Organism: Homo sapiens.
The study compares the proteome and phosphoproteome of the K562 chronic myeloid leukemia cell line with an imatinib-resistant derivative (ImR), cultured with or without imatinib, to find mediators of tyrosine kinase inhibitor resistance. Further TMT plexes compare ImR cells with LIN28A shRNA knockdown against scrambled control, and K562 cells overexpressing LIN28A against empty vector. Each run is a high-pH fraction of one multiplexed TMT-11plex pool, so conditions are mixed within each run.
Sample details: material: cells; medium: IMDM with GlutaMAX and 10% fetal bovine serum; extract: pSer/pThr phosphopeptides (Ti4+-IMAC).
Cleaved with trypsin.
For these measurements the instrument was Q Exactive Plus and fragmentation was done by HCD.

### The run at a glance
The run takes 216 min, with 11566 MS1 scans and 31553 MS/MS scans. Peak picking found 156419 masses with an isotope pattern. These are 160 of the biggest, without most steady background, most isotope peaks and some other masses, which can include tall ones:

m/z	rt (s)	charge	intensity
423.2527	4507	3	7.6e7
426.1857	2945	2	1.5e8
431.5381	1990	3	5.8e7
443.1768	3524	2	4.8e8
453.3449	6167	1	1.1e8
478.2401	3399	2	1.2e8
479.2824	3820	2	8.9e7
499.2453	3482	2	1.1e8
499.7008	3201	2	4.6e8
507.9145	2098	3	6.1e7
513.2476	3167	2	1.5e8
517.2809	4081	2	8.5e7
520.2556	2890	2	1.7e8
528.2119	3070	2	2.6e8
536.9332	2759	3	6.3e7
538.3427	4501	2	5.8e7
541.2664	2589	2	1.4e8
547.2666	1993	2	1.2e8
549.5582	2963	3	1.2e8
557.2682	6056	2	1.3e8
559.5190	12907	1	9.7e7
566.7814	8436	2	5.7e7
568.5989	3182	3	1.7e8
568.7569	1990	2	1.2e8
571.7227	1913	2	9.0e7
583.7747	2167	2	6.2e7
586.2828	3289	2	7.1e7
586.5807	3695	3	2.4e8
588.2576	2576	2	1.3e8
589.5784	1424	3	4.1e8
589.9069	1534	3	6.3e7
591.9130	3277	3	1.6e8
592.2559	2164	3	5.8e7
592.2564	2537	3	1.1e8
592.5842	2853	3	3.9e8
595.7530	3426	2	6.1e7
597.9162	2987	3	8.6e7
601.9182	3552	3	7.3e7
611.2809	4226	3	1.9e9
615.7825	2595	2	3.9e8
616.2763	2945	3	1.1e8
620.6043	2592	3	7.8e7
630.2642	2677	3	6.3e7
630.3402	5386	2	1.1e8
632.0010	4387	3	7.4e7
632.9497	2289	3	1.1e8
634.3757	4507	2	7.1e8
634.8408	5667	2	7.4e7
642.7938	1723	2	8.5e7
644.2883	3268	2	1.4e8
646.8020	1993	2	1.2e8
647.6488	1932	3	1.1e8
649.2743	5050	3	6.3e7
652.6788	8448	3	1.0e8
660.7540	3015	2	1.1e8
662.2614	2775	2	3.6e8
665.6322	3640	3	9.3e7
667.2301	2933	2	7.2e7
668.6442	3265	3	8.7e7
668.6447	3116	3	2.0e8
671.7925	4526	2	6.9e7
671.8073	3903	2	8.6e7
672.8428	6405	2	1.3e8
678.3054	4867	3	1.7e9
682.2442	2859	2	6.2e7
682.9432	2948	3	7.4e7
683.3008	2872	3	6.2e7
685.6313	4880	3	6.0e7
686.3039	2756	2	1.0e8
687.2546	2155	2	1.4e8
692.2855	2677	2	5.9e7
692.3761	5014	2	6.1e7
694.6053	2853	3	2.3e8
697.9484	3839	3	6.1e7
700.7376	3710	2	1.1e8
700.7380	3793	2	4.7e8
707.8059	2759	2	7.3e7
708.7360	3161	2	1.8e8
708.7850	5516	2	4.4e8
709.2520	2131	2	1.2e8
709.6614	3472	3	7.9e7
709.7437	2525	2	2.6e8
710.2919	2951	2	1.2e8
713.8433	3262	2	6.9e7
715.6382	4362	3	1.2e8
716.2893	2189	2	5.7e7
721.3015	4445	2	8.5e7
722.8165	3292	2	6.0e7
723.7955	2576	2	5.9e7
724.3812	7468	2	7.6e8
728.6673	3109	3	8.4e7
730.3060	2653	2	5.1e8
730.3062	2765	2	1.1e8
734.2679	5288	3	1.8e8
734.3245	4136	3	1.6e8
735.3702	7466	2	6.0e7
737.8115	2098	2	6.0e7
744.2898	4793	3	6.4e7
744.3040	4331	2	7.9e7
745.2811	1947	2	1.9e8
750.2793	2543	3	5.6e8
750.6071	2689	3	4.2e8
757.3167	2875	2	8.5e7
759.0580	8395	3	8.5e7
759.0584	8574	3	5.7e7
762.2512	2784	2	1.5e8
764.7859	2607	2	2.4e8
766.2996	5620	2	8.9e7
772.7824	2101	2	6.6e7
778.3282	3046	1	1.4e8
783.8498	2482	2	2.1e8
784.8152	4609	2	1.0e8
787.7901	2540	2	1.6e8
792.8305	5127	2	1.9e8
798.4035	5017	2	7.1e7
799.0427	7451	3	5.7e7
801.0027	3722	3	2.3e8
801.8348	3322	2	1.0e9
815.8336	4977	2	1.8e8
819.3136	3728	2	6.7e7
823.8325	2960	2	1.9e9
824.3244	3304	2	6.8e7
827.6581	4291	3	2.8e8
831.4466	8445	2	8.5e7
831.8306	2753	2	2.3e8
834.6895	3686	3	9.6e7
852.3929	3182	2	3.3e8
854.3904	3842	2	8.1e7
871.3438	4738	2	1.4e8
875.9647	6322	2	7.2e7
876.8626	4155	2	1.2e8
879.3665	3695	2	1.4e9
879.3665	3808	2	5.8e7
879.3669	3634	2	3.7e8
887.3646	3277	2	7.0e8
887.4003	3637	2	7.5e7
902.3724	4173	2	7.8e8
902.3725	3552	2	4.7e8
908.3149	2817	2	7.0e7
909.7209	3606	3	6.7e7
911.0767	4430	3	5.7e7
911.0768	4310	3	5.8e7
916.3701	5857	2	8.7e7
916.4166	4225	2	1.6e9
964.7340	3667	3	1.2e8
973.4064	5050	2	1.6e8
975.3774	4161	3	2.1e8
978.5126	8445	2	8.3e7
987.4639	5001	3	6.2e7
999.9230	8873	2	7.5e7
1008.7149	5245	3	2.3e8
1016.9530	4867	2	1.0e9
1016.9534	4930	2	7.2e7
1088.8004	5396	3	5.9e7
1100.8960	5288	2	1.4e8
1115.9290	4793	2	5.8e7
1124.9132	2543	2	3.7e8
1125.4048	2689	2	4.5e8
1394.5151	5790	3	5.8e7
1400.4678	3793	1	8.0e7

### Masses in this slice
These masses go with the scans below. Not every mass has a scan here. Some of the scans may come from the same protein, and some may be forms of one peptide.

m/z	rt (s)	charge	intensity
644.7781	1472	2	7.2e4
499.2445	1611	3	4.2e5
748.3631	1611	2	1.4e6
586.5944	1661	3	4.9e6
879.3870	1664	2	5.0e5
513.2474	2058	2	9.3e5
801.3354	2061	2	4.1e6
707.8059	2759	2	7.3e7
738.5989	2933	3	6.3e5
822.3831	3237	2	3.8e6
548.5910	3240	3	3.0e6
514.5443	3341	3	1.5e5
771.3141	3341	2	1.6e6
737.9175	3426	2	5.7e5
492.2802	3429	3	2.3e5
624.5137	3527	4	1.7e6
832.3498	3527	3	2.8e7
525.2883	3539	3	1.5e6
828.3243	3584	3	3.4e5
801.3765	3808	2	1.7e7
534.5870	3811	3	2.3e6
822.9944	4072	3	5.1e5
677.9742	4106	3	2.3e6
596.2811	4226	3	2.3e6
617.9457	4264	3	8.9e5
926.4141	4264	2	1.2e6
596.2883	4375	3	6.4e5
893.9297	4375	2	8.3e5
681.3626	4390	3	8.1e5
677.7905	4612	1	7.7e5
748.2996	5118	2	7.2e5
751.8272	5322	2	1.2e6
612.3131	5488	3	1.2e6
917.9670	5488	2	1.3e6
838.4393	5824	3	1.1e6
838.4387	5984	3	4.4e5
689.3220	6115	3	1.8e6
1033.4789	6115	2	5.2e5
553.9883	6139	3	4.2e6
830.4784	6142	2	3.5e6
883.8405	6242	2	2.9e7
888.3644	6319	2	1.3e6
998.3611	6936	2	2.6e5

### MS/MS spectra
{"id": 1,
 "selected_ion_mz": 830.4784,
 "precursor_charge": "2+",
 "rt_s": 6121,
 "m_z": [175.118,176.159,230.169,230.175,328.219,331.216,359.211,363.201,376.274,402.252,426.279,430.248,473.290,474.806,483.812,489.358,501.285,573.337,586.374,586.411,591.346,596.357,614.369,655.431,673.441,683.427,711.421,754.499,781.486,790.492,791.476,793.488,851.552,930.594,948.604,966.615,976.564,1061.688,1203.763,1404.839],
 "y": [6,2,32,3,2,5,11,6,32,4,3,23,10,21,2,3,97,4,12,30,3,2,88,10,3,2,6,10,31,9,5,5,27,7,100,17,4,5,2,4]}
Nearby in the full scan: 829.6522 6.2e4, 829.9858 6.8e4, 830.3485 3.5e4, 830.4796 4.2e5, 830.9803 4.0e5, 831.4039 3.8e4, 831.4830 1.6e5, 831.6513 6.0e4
Candidate peptides: {"[+229.1629]-EAALPPVS[+79.9663]PLK[+229.1629]": 0.99}
From: Eukaryotic translation initiation factor 4 gamma 1 (EIF4G1, Q04637)
Identified fragments:
tag ion: 230.169
a1: 331.216
b1: 359.211
y1: 376.274
a2: 402.252
y6-H3PO4²⁺: 426.279
b2: 430.248
a3: 473.290
y7-H3PO4²⁺: 474.806
y2: 489.358
b3: 501.285
a4: 586.374
y3: 586.411
b4-H2O: 596.357
b4: 614.369
y4-H3PO4: 655.431
a5: 683.427
b5: 711.421
y5-H3PO4: 754.499
precursor-H3PO4²⁺: 781.486
y6-H3PO4: 851.552
y7-H3PO4: 948.604
b8-H3PO4: 976.564
y8-H3PO4: 1061.688
y10-H3PO4: 1203.763

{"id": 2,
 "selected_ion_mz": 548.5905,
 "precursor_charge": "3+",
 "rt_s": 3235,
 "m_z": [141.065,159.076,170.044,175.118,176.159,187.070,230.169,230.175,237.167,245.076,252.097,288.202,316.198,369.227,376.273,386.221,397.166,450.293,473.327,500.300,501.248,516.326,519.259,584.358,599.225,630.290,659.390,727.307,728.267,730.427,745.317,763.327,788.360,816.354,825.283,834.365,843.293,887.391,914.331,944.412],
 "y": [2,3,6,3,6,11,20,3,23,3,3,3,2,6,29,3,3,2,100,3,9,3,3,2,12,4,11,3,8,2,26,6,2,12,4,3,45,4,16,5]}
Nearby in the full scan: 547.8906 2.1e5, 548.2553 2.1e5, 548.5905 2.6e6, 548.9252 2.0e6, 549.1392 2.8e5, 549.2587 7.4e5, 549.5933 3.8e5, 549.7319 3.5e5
Candidate peptides: {"[+229.1629]-S[+79.9663]SDEDAAGEPK[+229.1629]": 0.80, "[+229.1629]-SS[+79.9663]DEDAAGEPK[+229.1629]": 0.20}
Too few site-determining ions to place the modification firmly.
From: DNA-directed RNA polymerase III subunit RPC3 (POLR3C, Q9BUI4)
Identified fragments, assuming the first:
int(DA-CO): 159.076
int(DA): 187.070
tag ion: 230.169
y2²⁺: 237.167
int(DE): 245.076
y1: 376.273
b2-H3PO4: 386.221
b1: 397.166
y2: 473.327
b3-H3PO4: 501.248
y3-H2O: 584.358
b3: 599.225
b4-H3PO4: 630.290
y4: 659.390
b4: 728.267
y5: 730.427
b5-H3PO4: 745.317
b6-H3PO4: 816.354
b5-H2O: 825.283
b5: 843.293
b7-H3PO4: 887.391
b6: 914.331
b8-H3PO4: 944.412

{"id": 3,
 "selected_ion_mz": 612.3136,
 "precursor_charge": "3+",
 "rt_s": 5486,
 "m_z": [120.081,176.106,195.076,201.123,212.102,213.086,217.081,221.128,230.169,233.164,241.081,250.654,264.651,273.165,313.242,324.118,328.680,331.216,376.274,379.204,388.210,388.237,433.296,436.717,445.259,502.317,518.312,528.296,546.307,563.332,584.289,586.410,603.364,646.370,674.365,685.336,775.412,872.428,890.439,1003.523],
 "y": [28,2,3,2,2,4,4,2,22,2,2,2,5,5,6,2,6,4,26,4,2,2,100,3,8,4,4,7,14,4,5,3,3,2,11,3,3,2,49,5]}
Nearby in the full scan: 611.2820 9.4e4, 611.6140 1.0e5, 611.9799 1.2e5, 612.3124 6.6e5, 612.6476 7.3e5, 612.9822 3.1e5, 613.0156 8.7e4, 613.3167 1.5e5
Candidate peptides: {"[+229.1629]-TGGTQTDLFTC[+47.9847]GK[+229.1629]": 0.90}
From: Transcription elongation factor A protein 1 (TCEA1, P23193) (or a close relative)
Identified fragments:
immonium F: 120.081
int(TD): 217.081
tag ion: 230.169
b1: 331.216
y1: 376.274
b2: 388.237
y2: 433.296
b3: 445.259
a4: 518.312
b4-H2O: 528.296
b4: 546.307
y3: 584.289
a5: 646.370
b5: 674.365
y4: 685.336
b6: 775.412
b7-H2O: 872.428
b7: 890.439
b8: 1003.523

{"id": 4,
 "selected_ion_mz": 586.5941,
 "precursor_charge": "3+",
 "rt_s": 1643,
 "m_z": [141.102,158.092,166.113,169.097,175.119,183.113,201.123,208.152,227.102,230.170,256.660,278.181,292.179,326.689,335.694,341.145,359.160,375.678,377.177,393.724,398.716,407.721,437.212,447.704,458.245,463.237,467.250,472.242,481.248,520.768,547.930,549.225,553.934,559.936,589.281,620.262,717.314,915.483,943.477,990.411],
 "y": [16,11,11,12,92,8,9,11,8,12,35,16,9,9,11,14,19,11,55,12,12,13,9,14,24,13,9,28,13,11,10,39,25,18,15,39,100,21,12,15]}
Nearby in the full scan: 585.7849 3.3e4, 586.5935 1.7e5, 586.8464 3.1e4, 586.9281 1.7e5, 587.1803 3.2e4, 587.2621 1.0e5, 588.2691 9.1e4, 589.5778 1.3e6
Candidate peptides: {"[+229.1629]-RGS[+79.9663]ASGSEPAGDSDR": 0.98}
From: Biotin--protein ligase (HLCS, P50747)
Identified fragments:
int(PA-CO): 141.102
y1-NH3: 158.092
int(PA): 169.097
y1: 175.119
int(EP): 227.102
tag ion: 230.170
b3-H3PO4²⁺: 256.660
b4-H3PO4²⁺: 292.179
b5-H3PO4²⁺: 335.694
int(PAGD): 341.145
y7²⁺: 359.160
b5-H2O²⁺: 375.678
y3: 377.177
b7-H3PO4²⁺: 407.721
b7-H2O²⁺: 447.704
b8-H3PO4²⁺: 472.242
b9-H3PO4²⁺: 520.768
y5: 549.225
precursor-H3PO4³⁺: 553.934
y6: 620.262
y7: 717.314
b8-H3PO4: 943.477
y10: 990.411

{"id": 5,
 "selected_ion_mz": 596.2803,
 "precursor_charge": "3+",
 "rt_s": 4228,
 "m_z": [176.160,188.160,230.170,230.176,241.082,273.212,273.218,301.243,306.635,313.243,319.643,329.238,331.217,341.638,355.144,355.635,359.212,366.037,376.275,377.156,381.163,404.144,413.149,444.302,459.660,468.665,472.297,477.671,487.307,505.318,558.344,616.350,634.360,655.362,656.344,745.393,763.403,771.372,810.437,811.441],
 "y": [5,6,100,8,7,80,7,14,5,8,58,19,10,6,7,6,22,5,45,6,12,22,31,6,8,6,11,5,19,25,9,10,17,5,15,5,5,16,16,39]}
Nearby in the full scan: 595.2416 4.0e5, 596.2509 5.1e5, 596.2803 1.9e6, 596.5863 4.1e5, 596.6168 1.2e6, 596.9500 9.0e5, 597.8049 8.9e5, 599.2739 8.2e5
Candidate peptides: {"[+229.1629]-EVFS[+79.9663]RY[+79.9663]GDIRR": 0.30, "something else": 0.70}
From: U11/U12 small nuclear ribonucleoprotein 35 kDa protein (SNRNP35, Q16560), if the peptide is right
Identified fragments:
tag ion: 230.170
y2: 331.217
b1: 359.212
y3: 444.302
y5: 616.350

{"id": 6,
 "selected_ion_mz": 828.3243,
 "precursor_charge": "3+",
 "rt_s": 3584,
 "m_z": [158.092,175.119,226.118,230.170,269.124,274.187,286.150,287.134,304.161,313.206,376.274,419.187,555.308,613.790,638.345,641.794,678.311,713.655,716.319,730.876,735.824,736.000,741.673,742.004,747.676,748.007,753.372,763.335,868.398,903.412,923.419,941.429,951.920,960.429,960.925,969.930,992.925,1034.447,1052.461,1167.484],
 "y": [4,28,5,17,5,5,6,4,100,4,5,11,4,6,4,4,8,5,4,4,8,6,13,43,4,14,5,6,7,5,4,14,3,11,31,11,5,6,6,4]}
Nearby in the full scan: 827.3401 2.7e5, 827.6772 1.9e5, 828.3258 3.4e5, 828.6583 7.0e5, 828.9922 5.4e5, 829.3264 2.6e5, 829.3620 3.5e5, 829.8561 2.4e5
Candidate peptides: {"[+229.1629]-M[+15.9949]QNT[+79.9663]DDEERPQLS[+79.9663]DDER": 0.99}
From: RNA polymerase-associated protein LEO1 (LEO1, Q8WVC0)
Identified fragments:
y1-NH3: 158.092
y1: 175.119
int(PQ): 226.118
tag ion: 230.170
y2-H2O: 286.150
y2-NH3: 287.134
y2: 304.161
y3: 419.187
b3-CH4SO: 555.308
y10-H3PO4²⁺: 613.790
y11-H3PO4²⁺: 678.311
y6-H3PO4: 716.319
y12-H3PO4²⁺: 735.824
y8-H3PO4: 941.429

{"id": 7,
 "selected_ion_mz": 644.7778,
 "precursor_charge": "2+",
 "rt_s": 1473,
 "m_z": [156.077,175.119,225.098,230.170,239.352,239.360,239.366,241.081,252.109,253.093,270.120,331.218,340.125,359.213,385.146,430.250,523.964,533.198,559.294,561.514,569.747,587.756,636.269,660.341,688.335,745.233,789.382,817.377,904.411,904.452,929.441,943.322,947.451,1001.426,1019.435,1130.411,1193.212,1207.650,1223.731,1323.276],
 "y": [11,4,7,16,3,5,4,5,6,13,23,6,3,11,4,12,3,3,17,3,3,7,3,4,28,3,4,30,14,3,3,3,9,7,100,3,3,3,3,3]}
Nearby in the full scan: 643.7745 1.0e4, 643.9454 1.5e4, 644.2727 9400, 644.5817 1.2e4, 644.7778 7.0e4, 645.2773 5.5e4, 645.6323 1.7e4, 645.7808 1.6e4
Candidate peptides: {"[+229.1629]-EAEEESDHN": 0.99}
From: Eukaryotic translation initiation factor 4 gamma 1 (EIF4G1, Q04637)
Identified fragments:
tag ion: 230.170
y2-H2O: 252.109
y2-NH3: 253.093
y2: 270.120
a1: 331.218
int(SDH): 340.125
b1: 359.213
y3: 385.146
b2: 430.250
b3: 559.294
b8-H2O²⁺: 569.747
precursor-NH3²⁺: 636.269
a4: 660.341
b4: 688.335
a5: 789.382
b5: 817.377
b6: 904.411
b7-H2O: 1001.426
b7: 1019.435

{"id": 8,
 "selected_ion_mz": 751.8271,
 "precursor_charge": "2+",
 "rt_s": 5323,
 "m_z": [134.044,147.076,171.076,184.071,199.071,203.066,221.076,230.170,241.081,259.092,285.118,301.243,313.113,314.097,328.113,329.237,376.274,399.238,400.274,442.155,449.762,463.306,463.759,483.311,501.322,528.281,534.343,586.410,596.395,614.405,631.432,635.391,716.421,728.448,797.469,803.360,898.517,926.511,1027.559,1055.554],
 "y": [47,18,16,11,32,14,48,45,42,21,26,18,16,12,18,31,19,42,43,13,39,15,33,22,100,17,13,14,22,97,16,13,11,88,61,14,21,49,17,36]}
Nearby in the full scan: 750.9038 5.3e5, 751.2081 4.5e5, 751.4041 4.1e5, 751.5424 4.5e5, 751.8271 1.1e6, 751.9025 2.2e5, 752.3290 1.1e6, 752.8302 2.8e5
Candidate peptides: {"[+229.1629]-VATLNS[+79.9663]EEESD": 0.99}
From: Vigilin (HDLBP, Q00341)
Identified fragments:
y1: 134.044
y2-H2O: 203.066
y2: 221.076
tag ion: 230.170
int(EE-H2O): 241.081
int(EE): 259.092
a1: 301.243
b1: 329.237
b2: 400.274
b3-H2O: 483.311
b3: 501.322
a4: 586.410
b4-H2O: 596.395
b4: 614.405
b5: 728.448
b6-H3PO4: 797.469
b7-H3PO4: 926.511
b8-H3PO4: 1055.554

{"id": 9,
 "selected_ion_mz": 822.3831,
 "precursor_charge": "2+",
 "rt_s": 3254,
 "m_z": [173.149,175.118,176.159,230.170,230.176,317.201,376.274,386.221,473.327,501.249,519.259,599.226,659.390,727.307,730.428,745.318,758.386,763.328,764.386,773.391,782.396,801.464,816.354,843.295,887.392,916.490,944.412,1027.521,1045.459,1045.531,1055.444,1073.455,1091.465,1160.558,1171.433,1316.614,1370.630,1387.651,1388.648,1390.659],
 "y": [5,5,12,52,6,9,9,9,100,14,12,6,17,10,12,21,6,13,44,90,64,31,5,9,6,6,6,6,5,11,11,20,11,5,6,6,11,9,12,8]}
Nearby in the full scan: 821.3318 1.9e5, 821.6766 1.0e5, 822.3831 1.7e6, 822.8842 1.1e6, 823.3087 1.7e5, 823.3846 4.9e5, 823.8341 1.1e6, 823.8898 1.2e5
Candidate peptides: {"[+229.1629]-SS[+79.9663]DEDAAGEPK[+229.1629]": 0.95}
From: DNA-directed RNA polymerase III subunit RPC3 (POLR3C, Q9BUI4)
Identified fragments:
tag ion: 230.170
b1: 317.201
y1: 376.274
b2-H3PO4: 386.221
y2: 473.327
b3-H3PO4: 501.249
b3: 599.226
y4: 659.390
y5: 730.428
b5-H3PO4: 745.318
precursor-H3PO4²⁺: 773.391
y6: 801.464
b6-H3PO4: 816.354
b5: 843.295
b7-H3PO4: 887.392
y7: 916.490
b8-H3PO4: 944.412
y8-H2O: 1027.521
y8: 1045.531
b9-H3PO4: 1073.455
y9: 1160.558
b9: 1171.433

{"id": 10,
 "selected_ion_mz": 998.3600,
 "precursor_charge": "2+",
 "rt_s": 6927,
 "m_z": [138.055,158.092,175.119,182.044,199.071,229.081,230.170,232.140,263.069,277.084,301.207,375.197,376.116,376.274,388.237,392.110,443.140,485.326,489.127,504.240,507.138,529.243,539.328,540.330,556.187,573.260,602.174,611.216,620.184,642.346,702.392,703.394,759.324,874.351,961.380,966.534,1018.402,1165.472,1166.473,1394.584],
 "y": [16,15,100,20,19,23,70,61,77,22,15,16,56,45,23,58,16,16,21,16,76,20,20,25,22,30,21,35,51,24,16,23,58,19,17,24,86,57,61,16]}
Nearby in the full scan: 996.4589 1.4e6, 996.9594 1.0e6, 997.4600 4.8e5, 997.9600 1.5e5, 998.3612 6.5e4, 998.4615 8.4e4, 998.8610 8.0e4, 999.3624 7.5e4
Candidate peptides: {"[+42.0106]-ADM[+15.9949]EDLFGSDADS[+79.9663]EAER": 0.99}
From: RNA polymerase-associated protein LEO1 (LEO1, Q8WVC0)
Identified fragments:
y1-NH3: 158.092
y1: 175.119
b2: 229.081
int(DM[+15.9949]): 263.069
int(M[+15.9949]E): 277.084
y3: 375.197
b3: 376.116
int(DM[+15.9949]E): 392.110
y4: 504.240
int(DM[+15.9949]ED): 507.138
b5-CH4SO: 556.187
y5-H3PO4: 573.260
b5-H2O: 602.174
b5: 620.184
y7-H3PO4: 759.324
y8-H3PO4: 874.351
y9-H3PO4: 961.380
y10-H3PO4: 1018.402
y11-H3PO4: 1165.472
y11-H3PO4 13C: 1166.473

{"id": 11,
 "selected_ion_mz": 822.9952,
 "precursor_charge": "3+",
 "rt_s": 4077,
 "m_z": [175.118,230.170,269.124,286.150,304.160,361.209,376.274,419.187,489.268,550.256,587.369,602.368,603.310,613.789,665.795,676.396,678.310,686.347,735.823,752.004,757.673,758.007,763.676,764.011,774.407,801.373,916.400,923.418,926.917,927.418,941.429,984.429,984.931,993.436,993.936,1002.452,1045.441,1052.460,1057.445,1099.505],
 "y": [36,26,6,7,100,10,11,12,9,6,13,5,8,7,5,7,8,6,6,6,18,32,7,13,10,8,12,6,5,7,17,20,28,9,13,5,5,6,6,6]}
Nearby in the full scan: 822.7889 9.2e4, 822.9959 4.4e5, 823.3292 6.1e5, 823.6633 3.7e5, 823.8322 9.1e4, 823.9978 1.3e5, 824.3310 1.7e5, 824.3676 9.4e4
Against scan 6, this peptide measures about 15.99 Da lighter. The peaks in common include that scan's y1, y2 and y3.
Candidate peptides: {"[+229.1629]-MQNT[+79.9663]DDEERPQLS[+79.9663]DDER": 0.99}
From: RNA polymerase-associated protein LEO1 (LEO1, Q8WVC0)
Identified fragments:
y1: 175.118
tag ion: 230.170
y2-H2O: 286.150
y2: 304.160
b1: 361.209
y3: 419.187
b2: 489.268
b3: 603.310
y10-H3PO4²⁺: 613.789
b9-H3PO4²⁺: 665.795
y11-H3PO4²⁺: 678.310
b4-H3PO4: 686.347
y12-H3PO4²⁺: 735.823
b5-H3PO4: 801.373
b6-H3PO4: 916.400
y8-H3PO4: 941.429
b7-H3PO4: 1045.441

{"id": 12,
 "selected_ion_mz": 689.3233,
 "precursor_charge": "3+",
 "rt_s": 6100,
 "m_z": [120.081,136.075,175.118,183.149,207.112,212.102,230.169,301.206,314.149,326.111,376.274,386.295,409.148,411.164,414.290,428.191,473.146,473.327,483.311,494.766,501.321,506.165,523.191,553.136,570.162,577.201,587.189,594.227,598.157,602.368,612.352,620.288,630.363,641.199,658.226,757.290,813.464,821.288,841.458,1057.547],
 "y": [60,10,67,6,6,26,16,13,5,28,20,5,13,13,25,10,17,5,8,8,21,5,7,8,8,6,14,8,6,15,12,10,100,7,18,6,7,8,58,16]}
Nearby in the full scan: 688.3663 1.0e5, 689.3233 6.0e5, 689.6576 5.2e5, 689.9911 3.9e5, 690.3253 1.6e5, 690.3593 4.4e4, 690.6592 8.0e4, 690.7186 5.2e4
Candidate peptides: {"[+229.1629]-AISEPNFSVAYANM[+15.9949]C[+47.9847]R": 0.90}
From: Eukaryotic translation initiation factor 4 gamma 1 (EIF4G1, Q04637)
Identified fragments:
immonium F: 120.081
immonium Y: 136.075
y1: 175.118
int(PN): 212.102
tag ion: 230.169
b1: 301.206
y2: 326.111
a2: 386.295
y3-CH4SO: 409.148
b2: 414.290
y3: 473.146
a3: 473.327
b3-H2O: 483.311
b3: 501.321
y4-CH4SO: 523.191
y4-NH3: 570.162
y4: 587.189
y5-CH4SO: 594.227
a4: 602.368
b4-H2O: 612.352
b4: 630.363
y5-NH3: 641.199
y5: 658.226
y6-CH4SO: 757.290
a6: 813.464
y6: 821.288
b6: 841.458
b8-H2O: 1057.547

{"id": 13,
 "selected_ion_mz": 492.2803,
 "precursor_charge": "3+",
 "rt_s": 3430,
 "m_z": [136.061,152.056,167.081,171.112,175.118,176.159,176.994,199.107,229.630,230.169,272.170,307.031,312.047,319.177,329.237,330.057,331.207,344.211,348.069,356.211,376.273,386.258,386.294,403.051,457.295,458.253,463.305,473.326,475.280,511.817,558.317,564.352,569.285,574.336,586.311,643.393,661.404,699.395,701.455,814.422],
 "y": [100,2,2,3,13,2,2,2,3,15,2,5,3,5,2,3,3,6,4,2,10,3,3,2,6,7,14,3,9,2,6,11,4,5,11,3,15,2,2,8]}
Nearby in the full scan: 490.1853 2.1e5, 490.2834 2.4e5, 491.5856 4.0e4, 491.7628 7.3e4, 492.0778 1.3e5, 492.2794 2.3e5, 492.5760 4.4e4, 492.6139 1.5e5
Candidate peptides: {"[+229.1629]-NNQLDPTSK[+229.1629]": 0.99}
From: Acylglycerol kinase, mitochondrial (AGK, Q53H12)
Identified fragments:
tag ion: 230.169
y4²⁺: 331.207
b1: 344.211
y1: 376.273
b2: 458.253
y2: 463.305
a3: 558.317
y3: 564.352
b3-NH3: 569.285
b3: 586.311
y4-H2O: 643.393
y4: 661.404
b4: 699.395
b5: 814.422

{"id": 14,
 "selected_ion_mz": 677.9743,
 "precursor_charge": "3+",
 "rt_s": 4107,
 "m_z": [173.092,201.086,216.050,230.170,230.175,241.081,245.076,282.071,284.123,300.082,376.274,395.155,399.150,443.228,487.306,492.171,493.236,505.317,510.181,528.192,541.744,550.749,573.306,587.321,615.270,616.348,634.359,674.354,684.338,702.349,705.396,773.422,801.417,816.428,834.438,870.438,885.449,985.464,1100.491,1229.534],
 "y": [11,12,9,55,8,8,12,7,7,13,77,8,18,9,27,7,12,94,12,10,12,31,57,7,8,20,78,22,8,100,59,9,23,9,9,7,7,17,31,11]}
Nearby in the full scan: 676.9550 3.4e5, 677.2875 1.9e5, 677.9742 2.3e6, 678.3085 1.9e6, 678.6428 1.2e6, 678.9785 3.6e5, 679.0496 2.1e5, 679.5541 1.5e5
Candidate peptides: not identified

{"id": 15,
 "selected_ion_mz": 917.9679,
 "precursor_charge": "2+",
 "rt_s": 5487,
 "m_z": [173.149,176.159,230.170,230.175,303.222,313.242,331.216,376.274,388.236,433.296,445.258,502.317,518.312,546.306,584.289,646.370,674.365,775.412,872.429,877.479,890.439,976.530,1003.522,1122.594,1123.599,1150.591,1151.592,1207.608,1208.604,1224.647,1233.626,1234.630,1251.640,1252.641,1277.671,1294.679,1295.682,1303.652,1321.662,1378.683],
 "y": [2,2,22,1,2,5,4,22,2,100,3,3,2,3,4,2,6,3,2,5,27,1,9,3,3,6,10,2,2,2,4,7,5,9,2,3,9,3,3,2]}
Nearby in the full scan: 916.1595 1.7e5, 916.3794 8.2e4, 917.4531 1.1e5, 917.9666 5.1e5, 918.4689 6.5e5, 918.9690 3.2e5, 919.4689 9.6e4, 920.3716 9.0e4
The same neutral mass as scan 3, in a different charge state and at about the same time. The peaks in common include scan 3's b4, b5, b6, b7, b8, y1, y2 and y3.
Candidate peptides: {"[+229.1629]-TGGTQTDLFTC[+47.9847]GK[+229.1629]": 0.90}
From: Transcription elongation factor A protein 1 (TCEA1, P23193) (or a close relative)
Identified fragments:
tag ion: 230.170
a1: 303.222
b1: 331.216
y1: 376.274
b2: 388.236
y2: 433.296
b3: 445.258
a4: 518.312
b4: 546.306
y3: 584.289
a5: 646.370
b5: 674.365
b6: 775.412
b7-H2O: 872.429
b7: 890.439
b8: 1003.522
a9: 1122.594
a9 13C: 1123.599
b9: 1150.591
b10-H2O: 1233.626
b10: 1251.640

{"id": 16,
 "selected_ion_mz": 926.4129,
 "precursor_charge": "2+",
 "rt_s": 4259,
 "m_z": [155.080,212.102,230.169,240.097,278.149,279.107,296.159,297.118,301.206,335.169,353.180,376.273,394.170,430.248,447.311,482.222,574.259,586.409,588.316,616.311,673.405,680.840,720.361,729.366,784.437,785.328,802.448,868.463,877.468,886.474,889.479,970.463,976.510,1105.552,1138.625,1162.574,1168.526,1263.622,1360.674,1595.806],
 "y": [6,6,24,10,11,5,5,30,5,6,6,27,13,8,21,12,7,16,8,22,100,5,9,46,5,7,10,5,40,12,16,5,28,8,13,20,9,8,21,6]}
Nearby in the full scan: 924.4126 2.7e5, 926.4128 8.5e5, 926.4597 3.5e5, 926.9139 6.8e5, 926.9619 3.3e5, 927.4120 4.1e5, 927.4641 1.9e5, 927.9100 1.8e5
Candidate peptides: {"[+42.0106]-S[+79.9663]QGPPTGESSEPEAK[+229.1629]": 0.99}
From: Nonsense-mediated mRNA decay factor SMG5 (SMG5, Q9UPR3)
Identified fragments:
int(GP): 155.080
tag ion: 230.169
b2-H3PO4: 240.097
int(PPT-H2O): 278.149
int(PPT): 296.159
b3-H3PO4: 297.118
int(GPPT): 353.180
y1: 376.273
b4-H3PO4: 394.170
y2: 447.311
int(PPTGE): 482.222
y4: 673.405
y11²⁺: 680.840
y12-H2O²⁺: 720.361
y12²⁺: 729.366
y5-H2O: 784.437
y5: 802.448
y6: 889.479
y7: 976.510
y8: 1105.552
y9: 1162.574
y10: 1263.622
y11: 1360.674

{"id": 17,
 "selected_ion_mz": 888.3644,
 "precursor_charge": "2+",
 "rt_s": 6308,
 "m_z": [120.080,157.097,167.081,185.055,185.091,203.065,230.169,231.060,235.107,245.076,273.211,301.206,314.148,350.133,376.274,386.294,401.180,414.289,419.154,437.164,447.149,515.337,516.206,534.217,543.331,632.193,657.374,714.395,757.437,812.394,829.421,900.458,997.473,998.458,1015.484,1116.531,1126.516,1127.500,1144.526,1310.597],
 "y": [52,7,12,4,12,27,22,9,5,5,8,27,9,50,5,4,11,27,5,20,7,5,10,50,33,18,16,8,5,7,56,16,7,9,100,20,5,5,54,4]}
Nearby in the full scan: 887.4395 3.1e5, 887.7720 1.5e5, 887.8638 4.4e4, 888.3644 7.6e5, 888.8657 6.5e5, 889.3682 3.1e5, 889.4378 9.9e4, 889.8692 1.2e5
Candidate peptides: {"[+229.1629]-ALENGDADEPSFS[+79.9663]D": 0.80, "[+229.1629]-ALENGDADEPS[+79.9663]FSD": 0.20}
Too few site-determining ions to place the modification firmly.
From: Eukaryotic translation initiation factor 3 subunit B (EIF3B, P55884)
Identified fragments, assuming the first:
immonium F: 120.080
int(PS-CO): 157.097
int(PS-H2O): 167.081
int(PS): 185.091
y2-H3PO4: 203.065
tag ion: 230.169
int(SF): 235.107
int(DE): 245.076
a1: 273.211
b1: 301.206
y3-H3PO4: 350.133
a2: 386.294
b2: 414.289
y4-H3PO4: 437.164
a3: 515.337
y5-H3PO4: 534.217
b3: 543.331
y5: 632.193
b4: 657.374
b5: 714.395
b6-NH3: 812.394
b6: 829.421
b7: 900.458
b8-H2O: 997.473
b8-NH3: 998.458
b8: 1015.484
a9: 1116.531
b9-H2O: 1126.516
b9-NH3: 1127.500
b9: 1144.526
b11-H2O: 1310.597

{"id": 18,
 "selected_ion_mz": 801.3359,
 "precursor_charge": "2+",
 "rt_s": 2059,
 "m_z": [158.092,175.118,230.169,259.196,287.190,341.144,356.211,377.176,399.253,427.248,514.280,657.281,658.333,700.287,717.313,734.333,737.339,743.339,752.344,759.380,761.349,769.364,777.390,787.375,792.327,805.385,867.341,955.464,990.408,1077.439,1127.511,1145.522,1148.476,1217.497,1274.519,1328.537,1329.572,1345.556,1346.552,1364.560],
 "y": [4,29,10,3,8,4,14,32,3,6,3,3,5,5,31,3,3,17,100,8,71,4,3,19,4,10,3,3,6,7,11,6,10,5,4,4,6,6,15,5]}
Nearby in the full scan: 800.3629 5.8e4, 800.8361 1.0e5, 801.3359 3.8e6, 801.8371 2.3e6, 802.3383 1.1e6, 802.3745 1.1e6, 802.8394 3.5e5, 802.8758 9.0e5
Compared with scan 4, the neutral mass is about 156.10 Da lighter. Recurring here: scan 4's y1, y3, y7 and y10.
Candidate peptides: {"[+229.1629]-GS[+79.9663]ASGSEPAGDSDR": 0.99}
From: Biotin--protein ligase (HLCS, P50747)
Identified fragments:
y1-NH3: 158.092
y1: 175.118
tag ion: 230.169
a1: 259.196
b1: 287.190
int(PAGD): 341.144
b2-H3PO4: 356.211
y3: 377.176
b3-H3PO4: 427.248
b4-H3PO4: 514.280
b6-H3PO4: 658.333
y7-NH3: 700.287
y7: 717.313
precursor-H3PO4²⁺: 752.344
b7-H3PO4: 787.375
precursor-H2O²⁺: 792.327
b7-H2O: 867.341
b9-H3PO4: 955.464
y10: 990.408
y11: 1077.439
b11-H3PO4: 1127.511
y12: 1148.476
y13-H3PO4: 1217.497
b13-H3PO4: 1329.572

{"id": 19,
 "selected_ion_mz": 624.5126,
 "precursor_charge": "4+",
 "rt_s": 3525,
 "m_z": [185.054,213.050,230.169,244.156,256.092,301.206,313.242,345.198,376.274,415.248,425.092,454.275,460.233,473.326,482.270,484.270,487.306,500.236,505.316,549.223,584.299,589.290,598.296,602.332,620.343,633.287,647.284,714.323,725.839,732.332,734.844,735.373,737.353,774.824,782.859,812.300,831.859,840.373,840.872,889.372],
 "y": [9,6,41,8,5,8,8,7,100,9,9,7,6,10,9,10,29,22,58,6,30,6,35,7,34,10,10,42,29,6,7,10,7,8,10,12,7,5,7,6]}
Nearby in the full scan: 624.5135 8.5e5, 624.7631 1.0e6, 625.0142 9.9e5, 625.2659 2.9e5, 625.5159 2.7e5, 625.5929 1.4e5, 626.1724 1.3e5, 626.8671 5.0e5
Candidate peptides: {"[+229.1629]-ANS[+79.9663]DDERPVAS[+79.9663]DNDDEK[+229.1629]": 0.99}
From: RNA polymerase-associated protein LEO1 (LEO1, Q8WVC0)
Identified fragments:
tag ion: 230.169
y2-H2O²⁺: 244.156
b1: 301.206
y1: 376.274
b2: 415.248
int(ERPV): 482.270
b3-H3PO4: 484.270
y2-H2O: 487.306
b7-H3PO4²⁺: 500.236
y2: 505.316
b7²⁺: 549.223
b9-H3PO4²⁺: 598.296
y3-H2O: 602.332
y3: 620.343
b9²⁺: 647.284
b5-H3PO4: 714.323
y4: 735.373
b12-H3PO4²⁺: 774.824
b5: 812.300

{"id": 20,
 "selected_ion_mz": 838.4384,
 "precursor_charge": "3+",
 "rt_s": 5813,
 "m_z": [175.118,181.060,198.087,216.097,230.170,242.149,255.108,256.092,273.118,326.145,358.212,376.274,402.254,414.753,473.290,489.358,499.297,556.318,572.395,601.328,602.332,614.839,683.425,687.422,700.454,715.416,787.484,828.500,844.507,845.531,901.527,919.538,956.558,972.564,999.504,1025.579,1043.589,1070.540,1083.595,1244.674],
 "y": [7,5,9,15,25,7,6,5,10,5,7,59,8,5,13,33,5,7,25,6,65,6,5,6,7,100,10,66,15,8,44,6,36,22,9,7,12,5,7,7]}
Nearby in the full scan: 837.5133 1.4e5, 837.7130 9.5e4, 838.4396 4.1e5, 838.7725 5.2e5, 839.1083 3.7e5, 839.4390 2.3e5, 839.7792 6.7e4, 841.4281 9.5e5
Candidate peptides: {"[+229.1629]-TAAELLQSQGSQAGGSQT[+79.9663]LK[+229.1629]": 0.95}
From: Septin-6 (SEPTIN6, Q14141)
Identified fragments:
int(QS-H2O): 198.087
int(QS): 216.097
tag ion: 230.170
int(LQ): 242.149
int(SQG-H2O): 255.108
int(SQG): 273.118
y1: 376.274
b2: 402.254
b3: 473.290
y2: 489.358
y3-H3PO4: 572.395
b4: 602.332
a5: 687.422
y4-H3PO4: 700.454
b5: 715.416
y5-H3PO4: 787.484
b6: 828.500
y6-H3PO4: 844.507
y7-H3PO4: 901.527
b7: 956.558
y8-H3PO4: 972.564
y7: 999.504
b8-H2O: 1025.579
b8: 1043.589
y8: 1070.540
y11-H3PO4: 1244.674

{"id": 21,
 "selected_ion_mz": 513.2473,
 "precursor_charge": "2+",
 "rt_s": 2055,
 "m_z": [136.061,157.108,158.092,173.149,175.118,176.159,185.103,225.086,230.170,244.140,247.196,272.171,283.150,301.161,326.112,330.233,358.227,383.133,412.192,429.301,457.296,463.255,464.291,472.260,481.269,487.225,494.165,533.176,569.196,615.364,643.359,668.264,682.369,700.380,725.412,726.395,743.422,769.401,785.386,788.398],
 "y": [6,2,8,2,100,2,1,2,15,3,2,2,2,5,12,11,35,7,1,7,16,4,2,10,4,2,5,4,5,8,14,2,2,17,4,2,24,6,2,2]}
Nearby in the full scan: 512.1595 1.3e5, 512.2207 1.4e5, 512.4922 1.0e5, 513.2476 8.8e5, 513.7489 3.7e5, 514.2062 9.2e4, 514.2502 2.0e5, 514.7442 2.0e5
Candidate peptides: {"[+229.1629]-QVGEGC[+47.9847]R": 0.90}
From: Septin-6 (SEPTIN6, Q14141)
Identified fragments:
y1-H2O: 157.108
y1-NH3: 158.092
y1: 175.118
tag ion: 230.170
y2: 326.112
a1: 330.233
b1: 358.227
y3: 383.133
a2: 429.301
b2: 457.296
y4-H2O: 494.165
y5: 569.196
a4: 615.364
b4: 643.359
y6: 668.264
b5-H2O: 682.369
b5: 700.380

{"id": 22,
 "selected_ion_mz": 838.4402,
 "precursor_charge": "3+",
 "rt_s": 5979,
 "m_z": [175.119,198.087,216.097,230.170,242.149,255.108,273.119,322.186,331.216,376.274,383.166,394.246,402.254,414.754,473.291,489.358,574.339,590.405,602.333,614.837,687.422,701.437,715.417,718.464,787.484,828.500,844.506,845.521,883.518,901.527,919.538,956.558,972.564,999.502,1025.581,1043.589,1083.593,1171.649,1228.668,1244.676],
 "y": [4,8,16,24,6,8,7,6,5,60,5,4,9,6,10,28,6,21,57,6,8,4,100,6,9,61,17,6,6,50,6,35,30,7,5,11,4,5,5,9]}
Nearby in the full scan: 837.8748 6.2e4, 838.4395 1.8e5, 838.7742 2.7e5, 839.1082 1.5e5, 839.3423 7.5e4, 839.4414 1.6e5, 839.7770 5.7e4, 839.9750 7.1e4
Same precursor as scan 20, but 3 min later. A modification may sit on another residue here, which would move the fragments between the two sites. The peaks in common include scan 20's b4, b5, b6, b7, b8, y1, y2 and y7.
Candidate peptides: {"[+229.1629]-TAAELLQSQGSQAGGS[+79.9663]QTLK[+229.1629]": 0.99}
From: Septin-6 (SEPTIN6, Q14141)
Identified fragments:
int(QS-H2O): 198.087
int(QS): 216.097
tag ion: 230.170
int(LQ): 242.149
int(SQG-H2O): 255.108
int(SQG): 273.119
b1: 331.216
y1: 376.274
y5-H3PO4²⁺: 394.246
b2: 402.254
b3: 473.291
y2: 489.358
a4: 574.339
y3: 590.405
b4: 602.333
a5: 687.422
y4-NH3: 701.437
b5: 715.417
y4: 718.464
y5-H3PO4: 787.484
b6: 828.500
y6-H3PO4: 844.506
y7-H3PO4: 901.527
b7: 956.558
y8-H3PO4: 972.564
y7: 999.502
b8-H2O: 1025.581
b8: 1043.589
b9: 1171.649
b10: 1228.668
y11-H3PO4: 1244.676

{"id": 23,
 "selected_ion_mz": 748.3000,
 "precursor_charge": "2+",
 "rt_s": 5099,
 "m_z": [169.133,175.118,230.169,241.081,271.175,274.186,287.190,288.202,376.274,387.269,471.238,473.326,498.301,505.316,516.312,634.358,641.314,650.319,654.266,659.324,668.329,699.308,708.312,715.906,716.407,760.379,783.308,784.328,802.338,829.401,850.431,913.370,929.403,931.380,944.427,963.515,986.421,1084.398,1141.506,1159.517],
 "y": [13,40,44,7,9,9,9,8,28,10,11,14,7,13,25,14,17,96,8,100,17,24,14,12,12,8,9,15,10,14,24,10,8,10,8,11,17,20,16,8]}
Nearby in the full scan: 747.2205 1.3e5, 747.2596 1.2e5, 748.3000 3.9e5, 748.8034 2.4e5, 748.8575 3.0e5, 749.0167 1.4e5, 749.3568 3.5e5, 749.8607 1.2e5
Candidate peptides: {"[+229.1629]-GS[+79.9663]DS[+79.9663]EDEVLR": 0.99}
From: RNA polymerase-associated protein LEO1 (LEO1, Q8WVC0)
Identified fragments:
y1: 175.118
tag ion: 230.169
y2-NH3: 271.175
b1: 287.190
y2: 288.202
y3: 387.269
b3-H3PO4: 471.238
y4-H2O: 498.301
y4: 516.312
precursor-H3PO4²⁺: 699.308
y6: 760.379
y7-H3PO4: 829.401
y8-H3PO4: 944.427

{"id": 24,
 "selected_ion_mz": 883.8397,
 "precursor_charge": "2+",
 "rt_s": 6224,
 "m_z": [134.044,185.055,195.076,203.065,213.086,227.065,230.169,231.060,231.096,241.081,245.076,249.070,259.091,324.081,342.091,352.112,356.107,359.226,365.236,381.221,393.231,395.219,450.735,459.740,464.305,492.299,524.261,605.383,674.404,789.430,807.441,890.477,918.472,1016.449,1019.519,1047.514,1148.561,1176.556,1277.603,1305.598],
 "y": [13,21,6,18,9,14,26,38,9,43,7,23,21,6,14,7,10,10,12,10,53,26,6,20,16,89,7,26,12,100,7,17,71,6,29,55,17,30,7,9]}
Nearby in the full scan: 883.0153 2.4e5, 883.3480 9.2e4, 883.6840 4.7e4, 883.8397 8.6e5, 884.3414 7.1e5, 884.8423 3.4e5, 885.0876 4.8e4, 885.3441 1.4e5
Candidate peptides: {"[+229.1629]-YVIS[+79.9663]DEEEEDDD": 0.99}
From: RNA polymerase-associated protein LEO1 (LEO1, Q8WVC0)
Identified fragments:
y1: 134.044
int(DE-H2O): 227.065
tag ion: 230.169
y2-H2O: 231.060
int(EE-CO): 231.096
int(EE-H2O): 241.081
int(DE): 245.076
y2: 249.070
int(EE): 259.091
a1: 365.236
b1: 393.231
a2: 464.305
b2: 492.299
b3: 605.383
b4-H3PO4: 674.404
b5-H3PO4: 789.430
b6-H3PO4: 918.472
b6: 1016.449
b7-H3PO4: 1047.514
b8-H3PO4: 1176.556
b9-H3PO4: 1305.598

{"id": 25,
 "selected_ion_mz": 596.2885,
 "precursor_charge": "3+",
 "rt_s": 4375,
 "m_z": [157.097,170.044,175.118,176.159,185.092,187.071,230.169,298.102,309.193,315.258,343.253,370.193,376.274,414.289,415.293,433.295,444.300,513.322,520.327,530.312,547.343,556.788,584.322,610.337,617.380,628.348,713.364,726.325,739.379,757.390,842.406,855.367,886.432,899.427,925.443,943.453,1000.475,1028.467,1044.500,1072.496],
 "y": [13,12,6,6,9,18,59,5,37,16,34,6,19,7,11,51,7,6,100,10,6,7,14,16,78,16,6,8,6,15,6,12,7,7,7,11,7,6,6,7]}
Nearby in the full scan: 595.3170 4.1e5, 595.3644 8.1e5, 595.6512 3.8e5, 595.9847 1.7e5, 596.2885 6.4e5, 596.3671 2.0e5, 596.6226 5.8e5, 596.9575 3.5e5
Candidate peptides: {"[+229.1629]-LTS[+79.9663]DEEGEPSGK[+229.1629]": 0.95}
From: RNA polymerase-associated protein LEO1 (LEO1, Q8WVC0)
Identified fragments:
int(PS-CO): 157.097
int(PS): 185.092
int(EG): 187.071
tag ion: 230.169
y4²⁺: 309.193
a1: 315.258
b1: 343.253
y1: 376.274
y2: 433.295
b2: 444.300
b3-H3PO4: 513.322
y3: 520.327
y4: 617.380
b4-H3PO4: 628.348
b4: 726.325
b5-H3PO4: 757.390
b5: 855.367
b6-H3PO4: 886.432
b7-H3PO4: 943.453
y8-NH3: 1044.500
b8-H3PO4: 1072.496

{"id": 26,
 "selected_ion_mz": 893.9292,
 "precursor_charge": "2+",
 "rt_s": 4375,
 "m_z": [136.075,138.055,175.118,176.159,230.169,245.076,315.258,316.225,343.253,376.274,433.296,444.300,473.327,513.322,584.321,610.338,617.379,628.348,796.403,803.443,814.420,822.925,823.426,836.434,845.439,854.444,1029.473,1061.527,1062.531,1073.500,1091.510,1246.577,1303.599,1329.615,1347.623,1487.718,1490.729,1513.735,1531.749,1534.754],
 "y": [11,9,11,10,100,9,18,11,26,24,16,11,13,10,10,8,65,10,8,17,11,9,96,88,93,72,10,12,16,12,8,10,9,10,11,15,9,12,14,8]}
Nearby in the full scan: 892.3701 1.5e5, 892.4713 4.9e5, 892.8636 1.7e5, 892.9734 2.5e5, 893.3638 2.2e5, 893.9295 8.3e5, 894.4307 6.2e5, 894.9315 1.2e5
The same neutral mass as scan 25, in a different charge state and at about the same time. Shared peaks include scan 25's b1, b2, y1, y2 and y4.
Candidate peptides: {"[+229.1629]-LTS[+79.9663]DEEGEPSGK[+229.1629]": 0.98}
From: RNA polymerase-associated protein LEO1 (LEO1, Q8WVC0)
Identified fragments:
tag ion: 230.169
a1: 315.258
b1: 343.253
y1: 376.274
y2: 433.296
b2: 444.300
b3-H3PO4: 513.322
y4: 617.379
b4-H3PO4: 628.348
y6: 803.443
y8: 1061.527
y8 13C: 1062.531

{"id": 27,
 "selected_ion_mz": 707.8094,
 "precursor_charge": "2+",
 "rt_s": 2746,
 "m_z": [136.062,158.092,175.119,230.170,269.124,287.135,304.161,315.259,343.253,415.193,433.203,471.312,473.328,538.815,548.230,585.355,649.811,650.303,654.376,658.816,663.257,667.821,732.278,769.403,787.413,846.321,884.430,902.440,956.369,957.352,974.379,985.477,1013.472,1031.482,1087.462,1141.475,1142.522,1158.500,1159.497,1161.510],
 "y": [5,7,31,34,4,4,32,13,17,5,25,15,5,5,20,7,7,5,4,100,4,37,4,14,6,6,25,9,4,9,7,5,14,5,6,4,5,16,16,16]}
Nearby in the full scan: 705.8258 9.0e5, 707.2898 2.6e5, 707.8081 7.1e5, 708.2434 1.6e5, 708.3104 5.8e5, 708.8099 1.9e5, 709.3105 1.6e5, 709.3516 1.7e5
Candidate peptides: {"[+229.1629]-IQNS[+79.9663]DDEER": 0.99}
From: RNA polymerase-associated protein LEO1 (LEO1, Q8WVC0)
Identified fragments:
y1-NH3: 158.092
y1: 175.119
tag ion: 230.170
y2-NH3: 287.135
y2: 304.161
a1: 315.259
b1: 343.253
y3-H2O: 415.193
y3: 433.203
b2: 471.312
y4: 548.230
b3: 585.355
b4-H3PO4: 654.376
precursor-H3PO4²⁺: 658.816
y5: 663.257
y6-H3PO4: 732.278
b5-H3PO4: 769.403
y7-H3PO4: 846.321
b6-H3PO4: 884.430
y8-H3PO4: 974.379
b7-H3PO4: 1013.472
b8-H3PO4: 1142.522

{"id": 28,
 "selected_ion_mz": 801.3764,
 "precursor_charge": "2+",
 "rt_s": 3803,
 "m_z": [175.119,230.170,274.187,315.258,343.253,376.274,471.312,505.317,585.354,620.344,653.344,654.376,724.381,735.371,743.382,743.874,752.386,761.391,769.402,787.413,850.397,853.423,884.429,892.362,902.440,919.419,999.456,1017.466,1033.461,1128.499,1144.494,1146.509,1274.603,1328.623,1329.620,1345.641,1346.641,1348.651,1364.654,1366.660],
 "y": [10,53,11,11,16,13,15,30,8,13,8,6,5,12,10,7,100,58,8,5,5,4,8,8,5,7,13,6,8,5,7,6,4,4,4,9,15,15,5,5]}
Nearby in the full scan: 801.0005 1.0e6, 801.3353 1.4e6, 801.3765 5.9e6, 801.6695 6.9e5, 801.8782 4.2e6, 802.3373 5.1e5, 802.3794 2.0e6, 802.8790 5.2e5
Candidate peptides: {"[+229.1629]-LQNS[+79.9663]DDDEK[+229.1629]": 0.99}
From: RNA polymerase-associated protein LEO1 (LEO1, Q8WVC0)
Identified fragments:
tag ion: 230.170
a1: 315.258
b1: 343.253
y1: 376.274
b2: 471.312
y2: 505.317
b3: 585.354
y3: 620.344
b4-H3PO4: 654.376
y4: 735.371
precursor-H3PO4²⁺: 752.386
b5-H3PO4: 769.402
y5: 850.397
b6-H3PO4: 884.429
y6-H3PO4: 919.419
b7-H3PO4: 999.456
y7-H3PO4: 1033.461
b8-H3PO4: 1128.499

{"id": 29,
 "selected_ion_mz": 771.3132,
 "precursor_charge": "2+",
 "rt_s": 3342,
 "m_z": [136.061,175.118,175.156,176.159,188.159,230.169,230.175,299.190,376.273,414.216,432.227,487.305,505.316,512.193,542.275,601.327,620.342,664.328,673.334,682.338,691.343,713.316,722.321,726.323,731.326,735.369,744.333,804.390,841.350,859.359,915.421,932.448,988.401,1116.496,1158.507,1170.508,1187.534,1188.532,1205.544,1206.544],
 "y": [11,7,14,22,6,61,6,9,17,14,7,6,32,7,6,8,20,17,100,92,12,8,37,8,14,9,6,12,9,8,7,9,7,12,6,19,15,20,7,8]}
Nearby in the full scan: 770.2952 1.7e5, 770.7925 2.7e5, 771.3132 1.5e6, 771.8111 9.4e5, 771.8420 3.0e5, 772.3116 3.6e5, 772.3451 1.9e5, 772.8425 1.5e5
Candidate peptides: {"[+229.1629]-S[+79.9663]DQS[+79.9663]DDEK[+229.1629]": 0.99}
From: RNA polymerase-associated protein LEO1 (LEO1, Q8WVC0)
Identified fragments:
tag ion: 230.169
y1: 376.273
b2-H3PO4: 414.216
y2-H2O: 487.305
y2: 505.316
b2: 512.193
b3-H3PO4: 542.275
y3: 620.342
precursor-H3PO4²⁺: 722.321
y4: 735.369
y5-H3PO4: 804.390
y6-H3PO4: 932.448

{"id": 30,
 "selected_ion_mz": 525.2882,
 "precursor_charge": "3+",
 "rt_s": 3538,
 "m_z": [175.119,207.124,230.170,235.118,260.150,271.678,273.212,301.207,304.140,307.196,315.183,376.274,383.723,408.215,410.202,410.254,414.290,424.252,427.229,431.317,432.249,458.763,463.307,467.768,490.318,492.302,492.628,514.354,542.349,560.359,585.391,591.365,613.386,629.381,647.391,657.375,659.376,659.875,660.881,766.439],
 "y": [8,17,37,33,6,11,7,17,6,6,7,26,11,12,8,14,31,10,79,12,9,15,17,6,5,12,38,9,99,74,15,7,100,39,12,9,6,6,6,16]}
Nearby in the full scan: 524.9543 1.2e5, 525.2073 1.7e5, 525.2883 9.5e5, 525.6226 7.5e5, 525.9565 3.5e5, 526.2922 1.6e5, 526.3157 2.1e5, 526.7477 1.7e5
Candidate peptides: {"[+229.1629]-ALQAPHS[+79.9663]PSK[+229.1629]": 0.99}
From: Pre-B-cell leukemia transcription factor-interacting protein 1 (PBXIP1, Q96AQ6)
Identified fragments:
int(PH-CO): 207.124
tag ion: 230.170
int(PH): 235.118
y3-H2O²⁺: 271.678
a1: 273.212
b1: 301.207
y1: 376.274
y5-H3PO4²⁺: 383.723
b2: 414.290
b6²⁺: 424.252
y6-H3PO4²⁺: 432.249
b7-H3PO4²⁺: 458.763
y2: 463.307
y7-H3PO4²⁺: 467.768
precursor-H3PO4³⁺: 492.628
a3: 514.354
b3: 542.349
y3: 560.359
a4: 585.391
b4: 613.386
y4-H3PO4: 629.381
y5-H3PO4: 766.439

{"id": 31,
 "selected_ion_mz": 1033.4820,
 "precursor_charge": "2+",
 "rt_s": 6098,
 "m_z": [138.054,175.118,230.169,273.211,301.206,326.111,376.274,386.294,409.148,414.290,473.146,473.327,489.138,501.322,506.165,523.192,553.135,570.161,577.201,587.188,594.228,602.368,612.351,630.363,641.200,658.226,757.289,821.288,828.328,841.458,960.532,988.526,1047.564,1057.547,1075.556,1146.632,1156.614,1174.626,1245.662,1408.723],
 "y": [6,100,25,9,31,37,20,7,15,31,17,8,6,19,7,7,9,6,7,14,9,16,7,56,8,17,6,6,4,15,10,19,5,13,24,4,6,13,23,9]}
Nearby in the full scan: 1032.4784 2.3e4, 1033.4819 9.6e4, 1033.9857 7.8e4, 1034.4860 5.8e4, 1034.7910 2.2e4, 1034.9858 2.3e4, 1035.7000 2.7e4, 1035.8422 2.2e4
Same neutral mass as scan 12, at another charge and at about the same time. The peaks in common include scan 12's b4, b6, y1, y2, y3, y4, y5 and y6.
Candidate peptides: {"[+229.1629]-AISEPNFSVAYANM[+15.9949]C[+47.9847]R": 0.90}
From: Eukaryotic translation initiation factor 4 gamma 1 (EIF4G1, Q04637)
Identified fragments:
y1: 175.118
tag ion: 230.169
a1: 273.211
b1: 301.206
y2: 326.111
a2: 386.294
y3-CH4SO: 409.148
b2: 414.290
y3: 473.146
a3: 473.327
b3: 501.322
y4-CH4SO: 523.192
y4-NH3: 570.161
y4: 587.188
y5-CH4SO: 594.228
a4: 602.368
b4-H2O: 612.351
b4: 630.363
y5-NH3: 641.200
y5: 658.226
y6-CH4SO: 757.289
y6: 821.288
y7-CH4SO: 828.328
b6: 841.458
a7: 960.532
b7: 988.526
a8: 1047.564
b8-H2O: 1057.547
b8: 1075.556
a9: 1146.632
b9-H2O: 1156.614
b9: 1174.626
b10: 1245.662
b11: 1408.723

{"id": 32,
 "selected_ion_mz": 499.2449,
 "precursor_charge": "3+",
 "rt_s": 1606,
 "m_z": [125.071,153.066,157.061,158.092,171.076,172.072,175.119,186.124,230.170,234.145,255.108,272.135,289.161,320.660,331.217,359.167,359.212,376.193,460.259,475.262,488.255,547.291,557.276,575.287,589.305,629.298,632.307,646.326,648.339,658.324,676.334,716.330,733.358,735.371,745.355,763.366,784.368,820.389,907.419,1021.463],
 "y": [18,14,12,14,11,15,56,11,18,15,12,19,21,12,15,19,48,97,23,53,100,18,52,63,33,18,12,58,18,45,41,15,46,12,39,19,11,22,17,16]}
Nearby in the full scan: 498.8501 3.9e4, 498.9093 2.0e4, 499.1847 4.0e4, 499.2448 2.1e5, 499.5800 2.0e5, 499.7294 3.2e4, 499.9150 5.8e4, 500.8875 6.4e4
Candidate peptides: {"[+229.1629]-EESTSSGNVSNR": 0.99}
From: Transcription elongation factor A protein 1 (TCEA1, P23193)
Identified fragments:
y1-NH3: 158.092
int(GN): 172.072
y1: 175.119
tag ion: 230.170
y2-NH3: 272.135
y2: 289.161
a1: 331.217
y3-NH3: 359.167
b1: 359.212
y3: 376.193
a2: 460.259
y4: 475.262
b2: 488.255
a3: 547.291
b3-H2O: 557.276
b3: 575.287
y5: 589.305
y6-NH3: 629.298
y6: 646.326
a4: 648.339
b4-H2O: 658.324
b4: 676.334
y7-NH3: 716.330
y7: 733.358
a5: 735.371
b5-H2O: 745.355
b5: 763.366
y8: 820.389
b7: 907.419
b8: 1021.463

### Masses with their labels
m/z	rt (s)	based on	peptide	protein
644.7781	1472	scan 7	[+229.1629]-EAEEESDHN	EIF4G1
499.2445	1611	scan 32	[+229.1629]-EESTSSGNVSNR	TCEA1
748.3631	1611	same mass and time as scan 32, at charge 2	[+229.1629]-EESTSSGNVSNR	TCEA1
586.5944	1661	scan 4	[+229.1629]-RGS[+79.9663]ASGSEPAGDSDR	HLCS
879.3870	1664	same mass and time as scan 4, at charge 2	[+229.1629]-RGS[+79.9663]ASGSEPAGDSDR	HLCS
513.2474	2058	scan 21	[+229.1629]-QVGEGC[+47.9847]R	SEPTIN6
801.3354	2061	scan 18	[+229.1629]-GS[+79.9663]ASGSEPAGDSDR	HLCS
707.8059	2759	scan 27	[+229.1629]-IQNS[+79.9663]DDEER	LEO1
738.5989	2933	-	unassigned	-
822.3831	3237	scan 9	[+229.1629]-SS[+79.9663]DEDAAGEPK[+229.1629]	POLR3C
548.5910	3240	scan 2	[+229.1629]-S[+79.9663]SDEDAAGEPK[+229.1629] (site uncertain)	POLR3C
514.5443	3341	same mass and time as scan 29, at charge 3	[+229.1629]-S[+79.9663]DQS[+79.9663]DDEK[+229.1629]	LEO1
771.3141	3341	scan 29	[+229.1629]-S[+79.9663]DQS[+79.9663]DDEK[+229.1629]	LEO1
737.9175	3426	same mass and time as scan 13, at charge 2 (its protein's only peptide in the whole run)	[+229.1629]-NNQLDPTSK[+229.1629]	AGK (rests on one peptide)
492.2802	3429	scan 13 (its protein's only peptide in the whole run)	[+229.1629]-NNQLDPTSK[+229.1629]	AGK (rests on one peptide)
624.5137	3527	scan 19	[+229.1629]-ANS[+79.9663]DDERPVAS[+79.9663]DNDDEK[+229.1629]	LEO1
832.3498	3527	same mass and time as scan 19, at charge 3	[+229.1629]-ANS[+79.9663]DDERPVAS[+79.9663]DNDDEK[+229.1629]	LEO1
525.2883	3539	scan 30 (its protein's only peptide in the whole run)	[+229.1629]-ALQAPHS[+79.9663]PSK[+229.1629]	PBXIP1 (rests on one peptide)
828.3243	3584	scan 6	[+229.1629]-M[+15.9949]QNT[+79.9663]DDEERPQLS[+79.9663]DDER	LEO1
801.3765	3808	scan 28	[+229.1629]-LQNS[+79.9663]DDDEK[+229.1629]	LEO1
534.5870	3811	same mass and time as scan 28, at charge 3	[+229.1629]-LQNS[+79.9663]DDDEK[+229.1629]	LEO1
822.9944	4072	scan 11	[+229.1629]-MQNT[+79.9663]DDEERPQLS[+79.9663]DDER	LEO1
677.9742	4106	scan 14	unassigned	-
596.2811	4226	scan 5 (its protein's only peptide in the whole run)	[+229.1629]-EVFS[+79.9663]RY[+79.9663]GDIRR (only a guess)	SNRNP35, if the peptide is right (rests on one peptide)
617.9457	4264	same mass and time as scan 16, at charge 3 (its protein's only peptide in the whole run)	[+42.0106]-S[+79.9663]QGPPTGESSEPEAK[+229.1629]	SMG5 (rests on one peptide)
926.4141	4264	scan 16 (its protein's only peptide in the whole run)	[+42.0106]-S[+79.9663]QGPPTGESSEPEAK[+229.1629]	SMG5 (rests on one peptide)
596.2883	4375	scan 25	[+229.1629]-LTS[+79.9663]DEEGEPSGK[+229.1629]	LEO1
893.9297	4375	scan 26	[+229.1629]-LTS[+79.9663]DEEGEPSGK[+229.1629]	LEO1
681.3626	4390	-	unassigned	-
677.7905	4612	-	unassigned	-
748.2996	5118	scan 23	[+229.1629]-GS[+79.9663]DS[+79.9663]EDEVLR	LEO1
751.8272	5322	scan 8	[+229.1629]-VATLNS[+79.9663]EEESD	HDLBP
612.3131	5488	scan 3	[+229.1629]-TGGTQTDLFTC[+47.9847]GK[+229.1629]	TCEA1 (or a close relative)
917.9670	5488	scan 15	[+229.1629]-TGGTQTDLFTC[+47.9847]GK[+229.1629]	TCEA1 (or a close relative)
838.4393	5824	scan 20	[+229.1629]-TAAELLQSQGSQAGGSQT[+79.9663]LK[+229.1629]	SEPTIN6
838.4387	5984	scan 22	[+229.1629]-TAAELLQSQGSQAGGS[+79.9663]QTLK[+229.1629]	SEPTIN6
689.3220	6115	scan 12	[+229.1629]-AISEPNFSVAYANM[+15.9949]C[+47.9847]R	EIF4G1
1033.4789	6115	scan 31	[+229.1629]-AISEPNFSVAYANM[+15.9949]C[+47.9847]R	EIF4G1
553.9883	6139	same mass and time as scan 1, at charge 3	[+229.1629]-EAALPPVS[+79.9663]PLK[+229.1629]	EIF4G1
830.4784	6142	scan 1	[+229.1629]-EAALPPVS[+79.9663]PLK[+229.1629]	EIF4G1
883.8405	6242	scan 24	[+229.1629]-YVIS[+79.9663]DEEEEDDD	LEO1
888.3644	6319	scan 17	[+229.1629]-ALENGDADEPSFS[+79.9663]D (site uncertain)	EIF3B
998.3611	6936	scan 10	[+42.0106]-ADM[+15.9949]EDLFGSDADS[+79.9663]EAER	LEO1

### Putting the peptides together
- Scans 1, 7, 12 and 31: 3 peptides of Eukaryotic translation initiation factor 4 gamma 1 (EIF4G1, Q04637). These scans cover residues 805-820, 1224-1234 and 1591-1599 of its 1599 residues.
- Scans 3, 15 and 32: 2 peptides of Transcription elongation factor A protein 1 (TCEA1, P23193). These scans cover residues 105-116 and 253-265 of its 301 residues. 1 of the peptides could also come from a close relative.
- Scans 4 and 18: 2 peptides of Biotin--protein ligase (HLCS, P50747). These scans cover residues 77-91 of its 726 residues.
- Scans 6, 10, 11, 19, 23, 24, 25, 26, 27, 28 and 29: 9 peptides of RNA polymerase-associated protein LEO1 (LEO1, Q8WVC0). These scans cover residues 2-18, 151-167, 176-201, 210-226, 276-285, 628-639 and 655-666 of its 666 residues.
- Scans 20, 21 and 22: 2 peptides of Septin-6 (SEPTIN6, Q14141). These scans cover residues 9-15 and 401-420 of its 434 residues.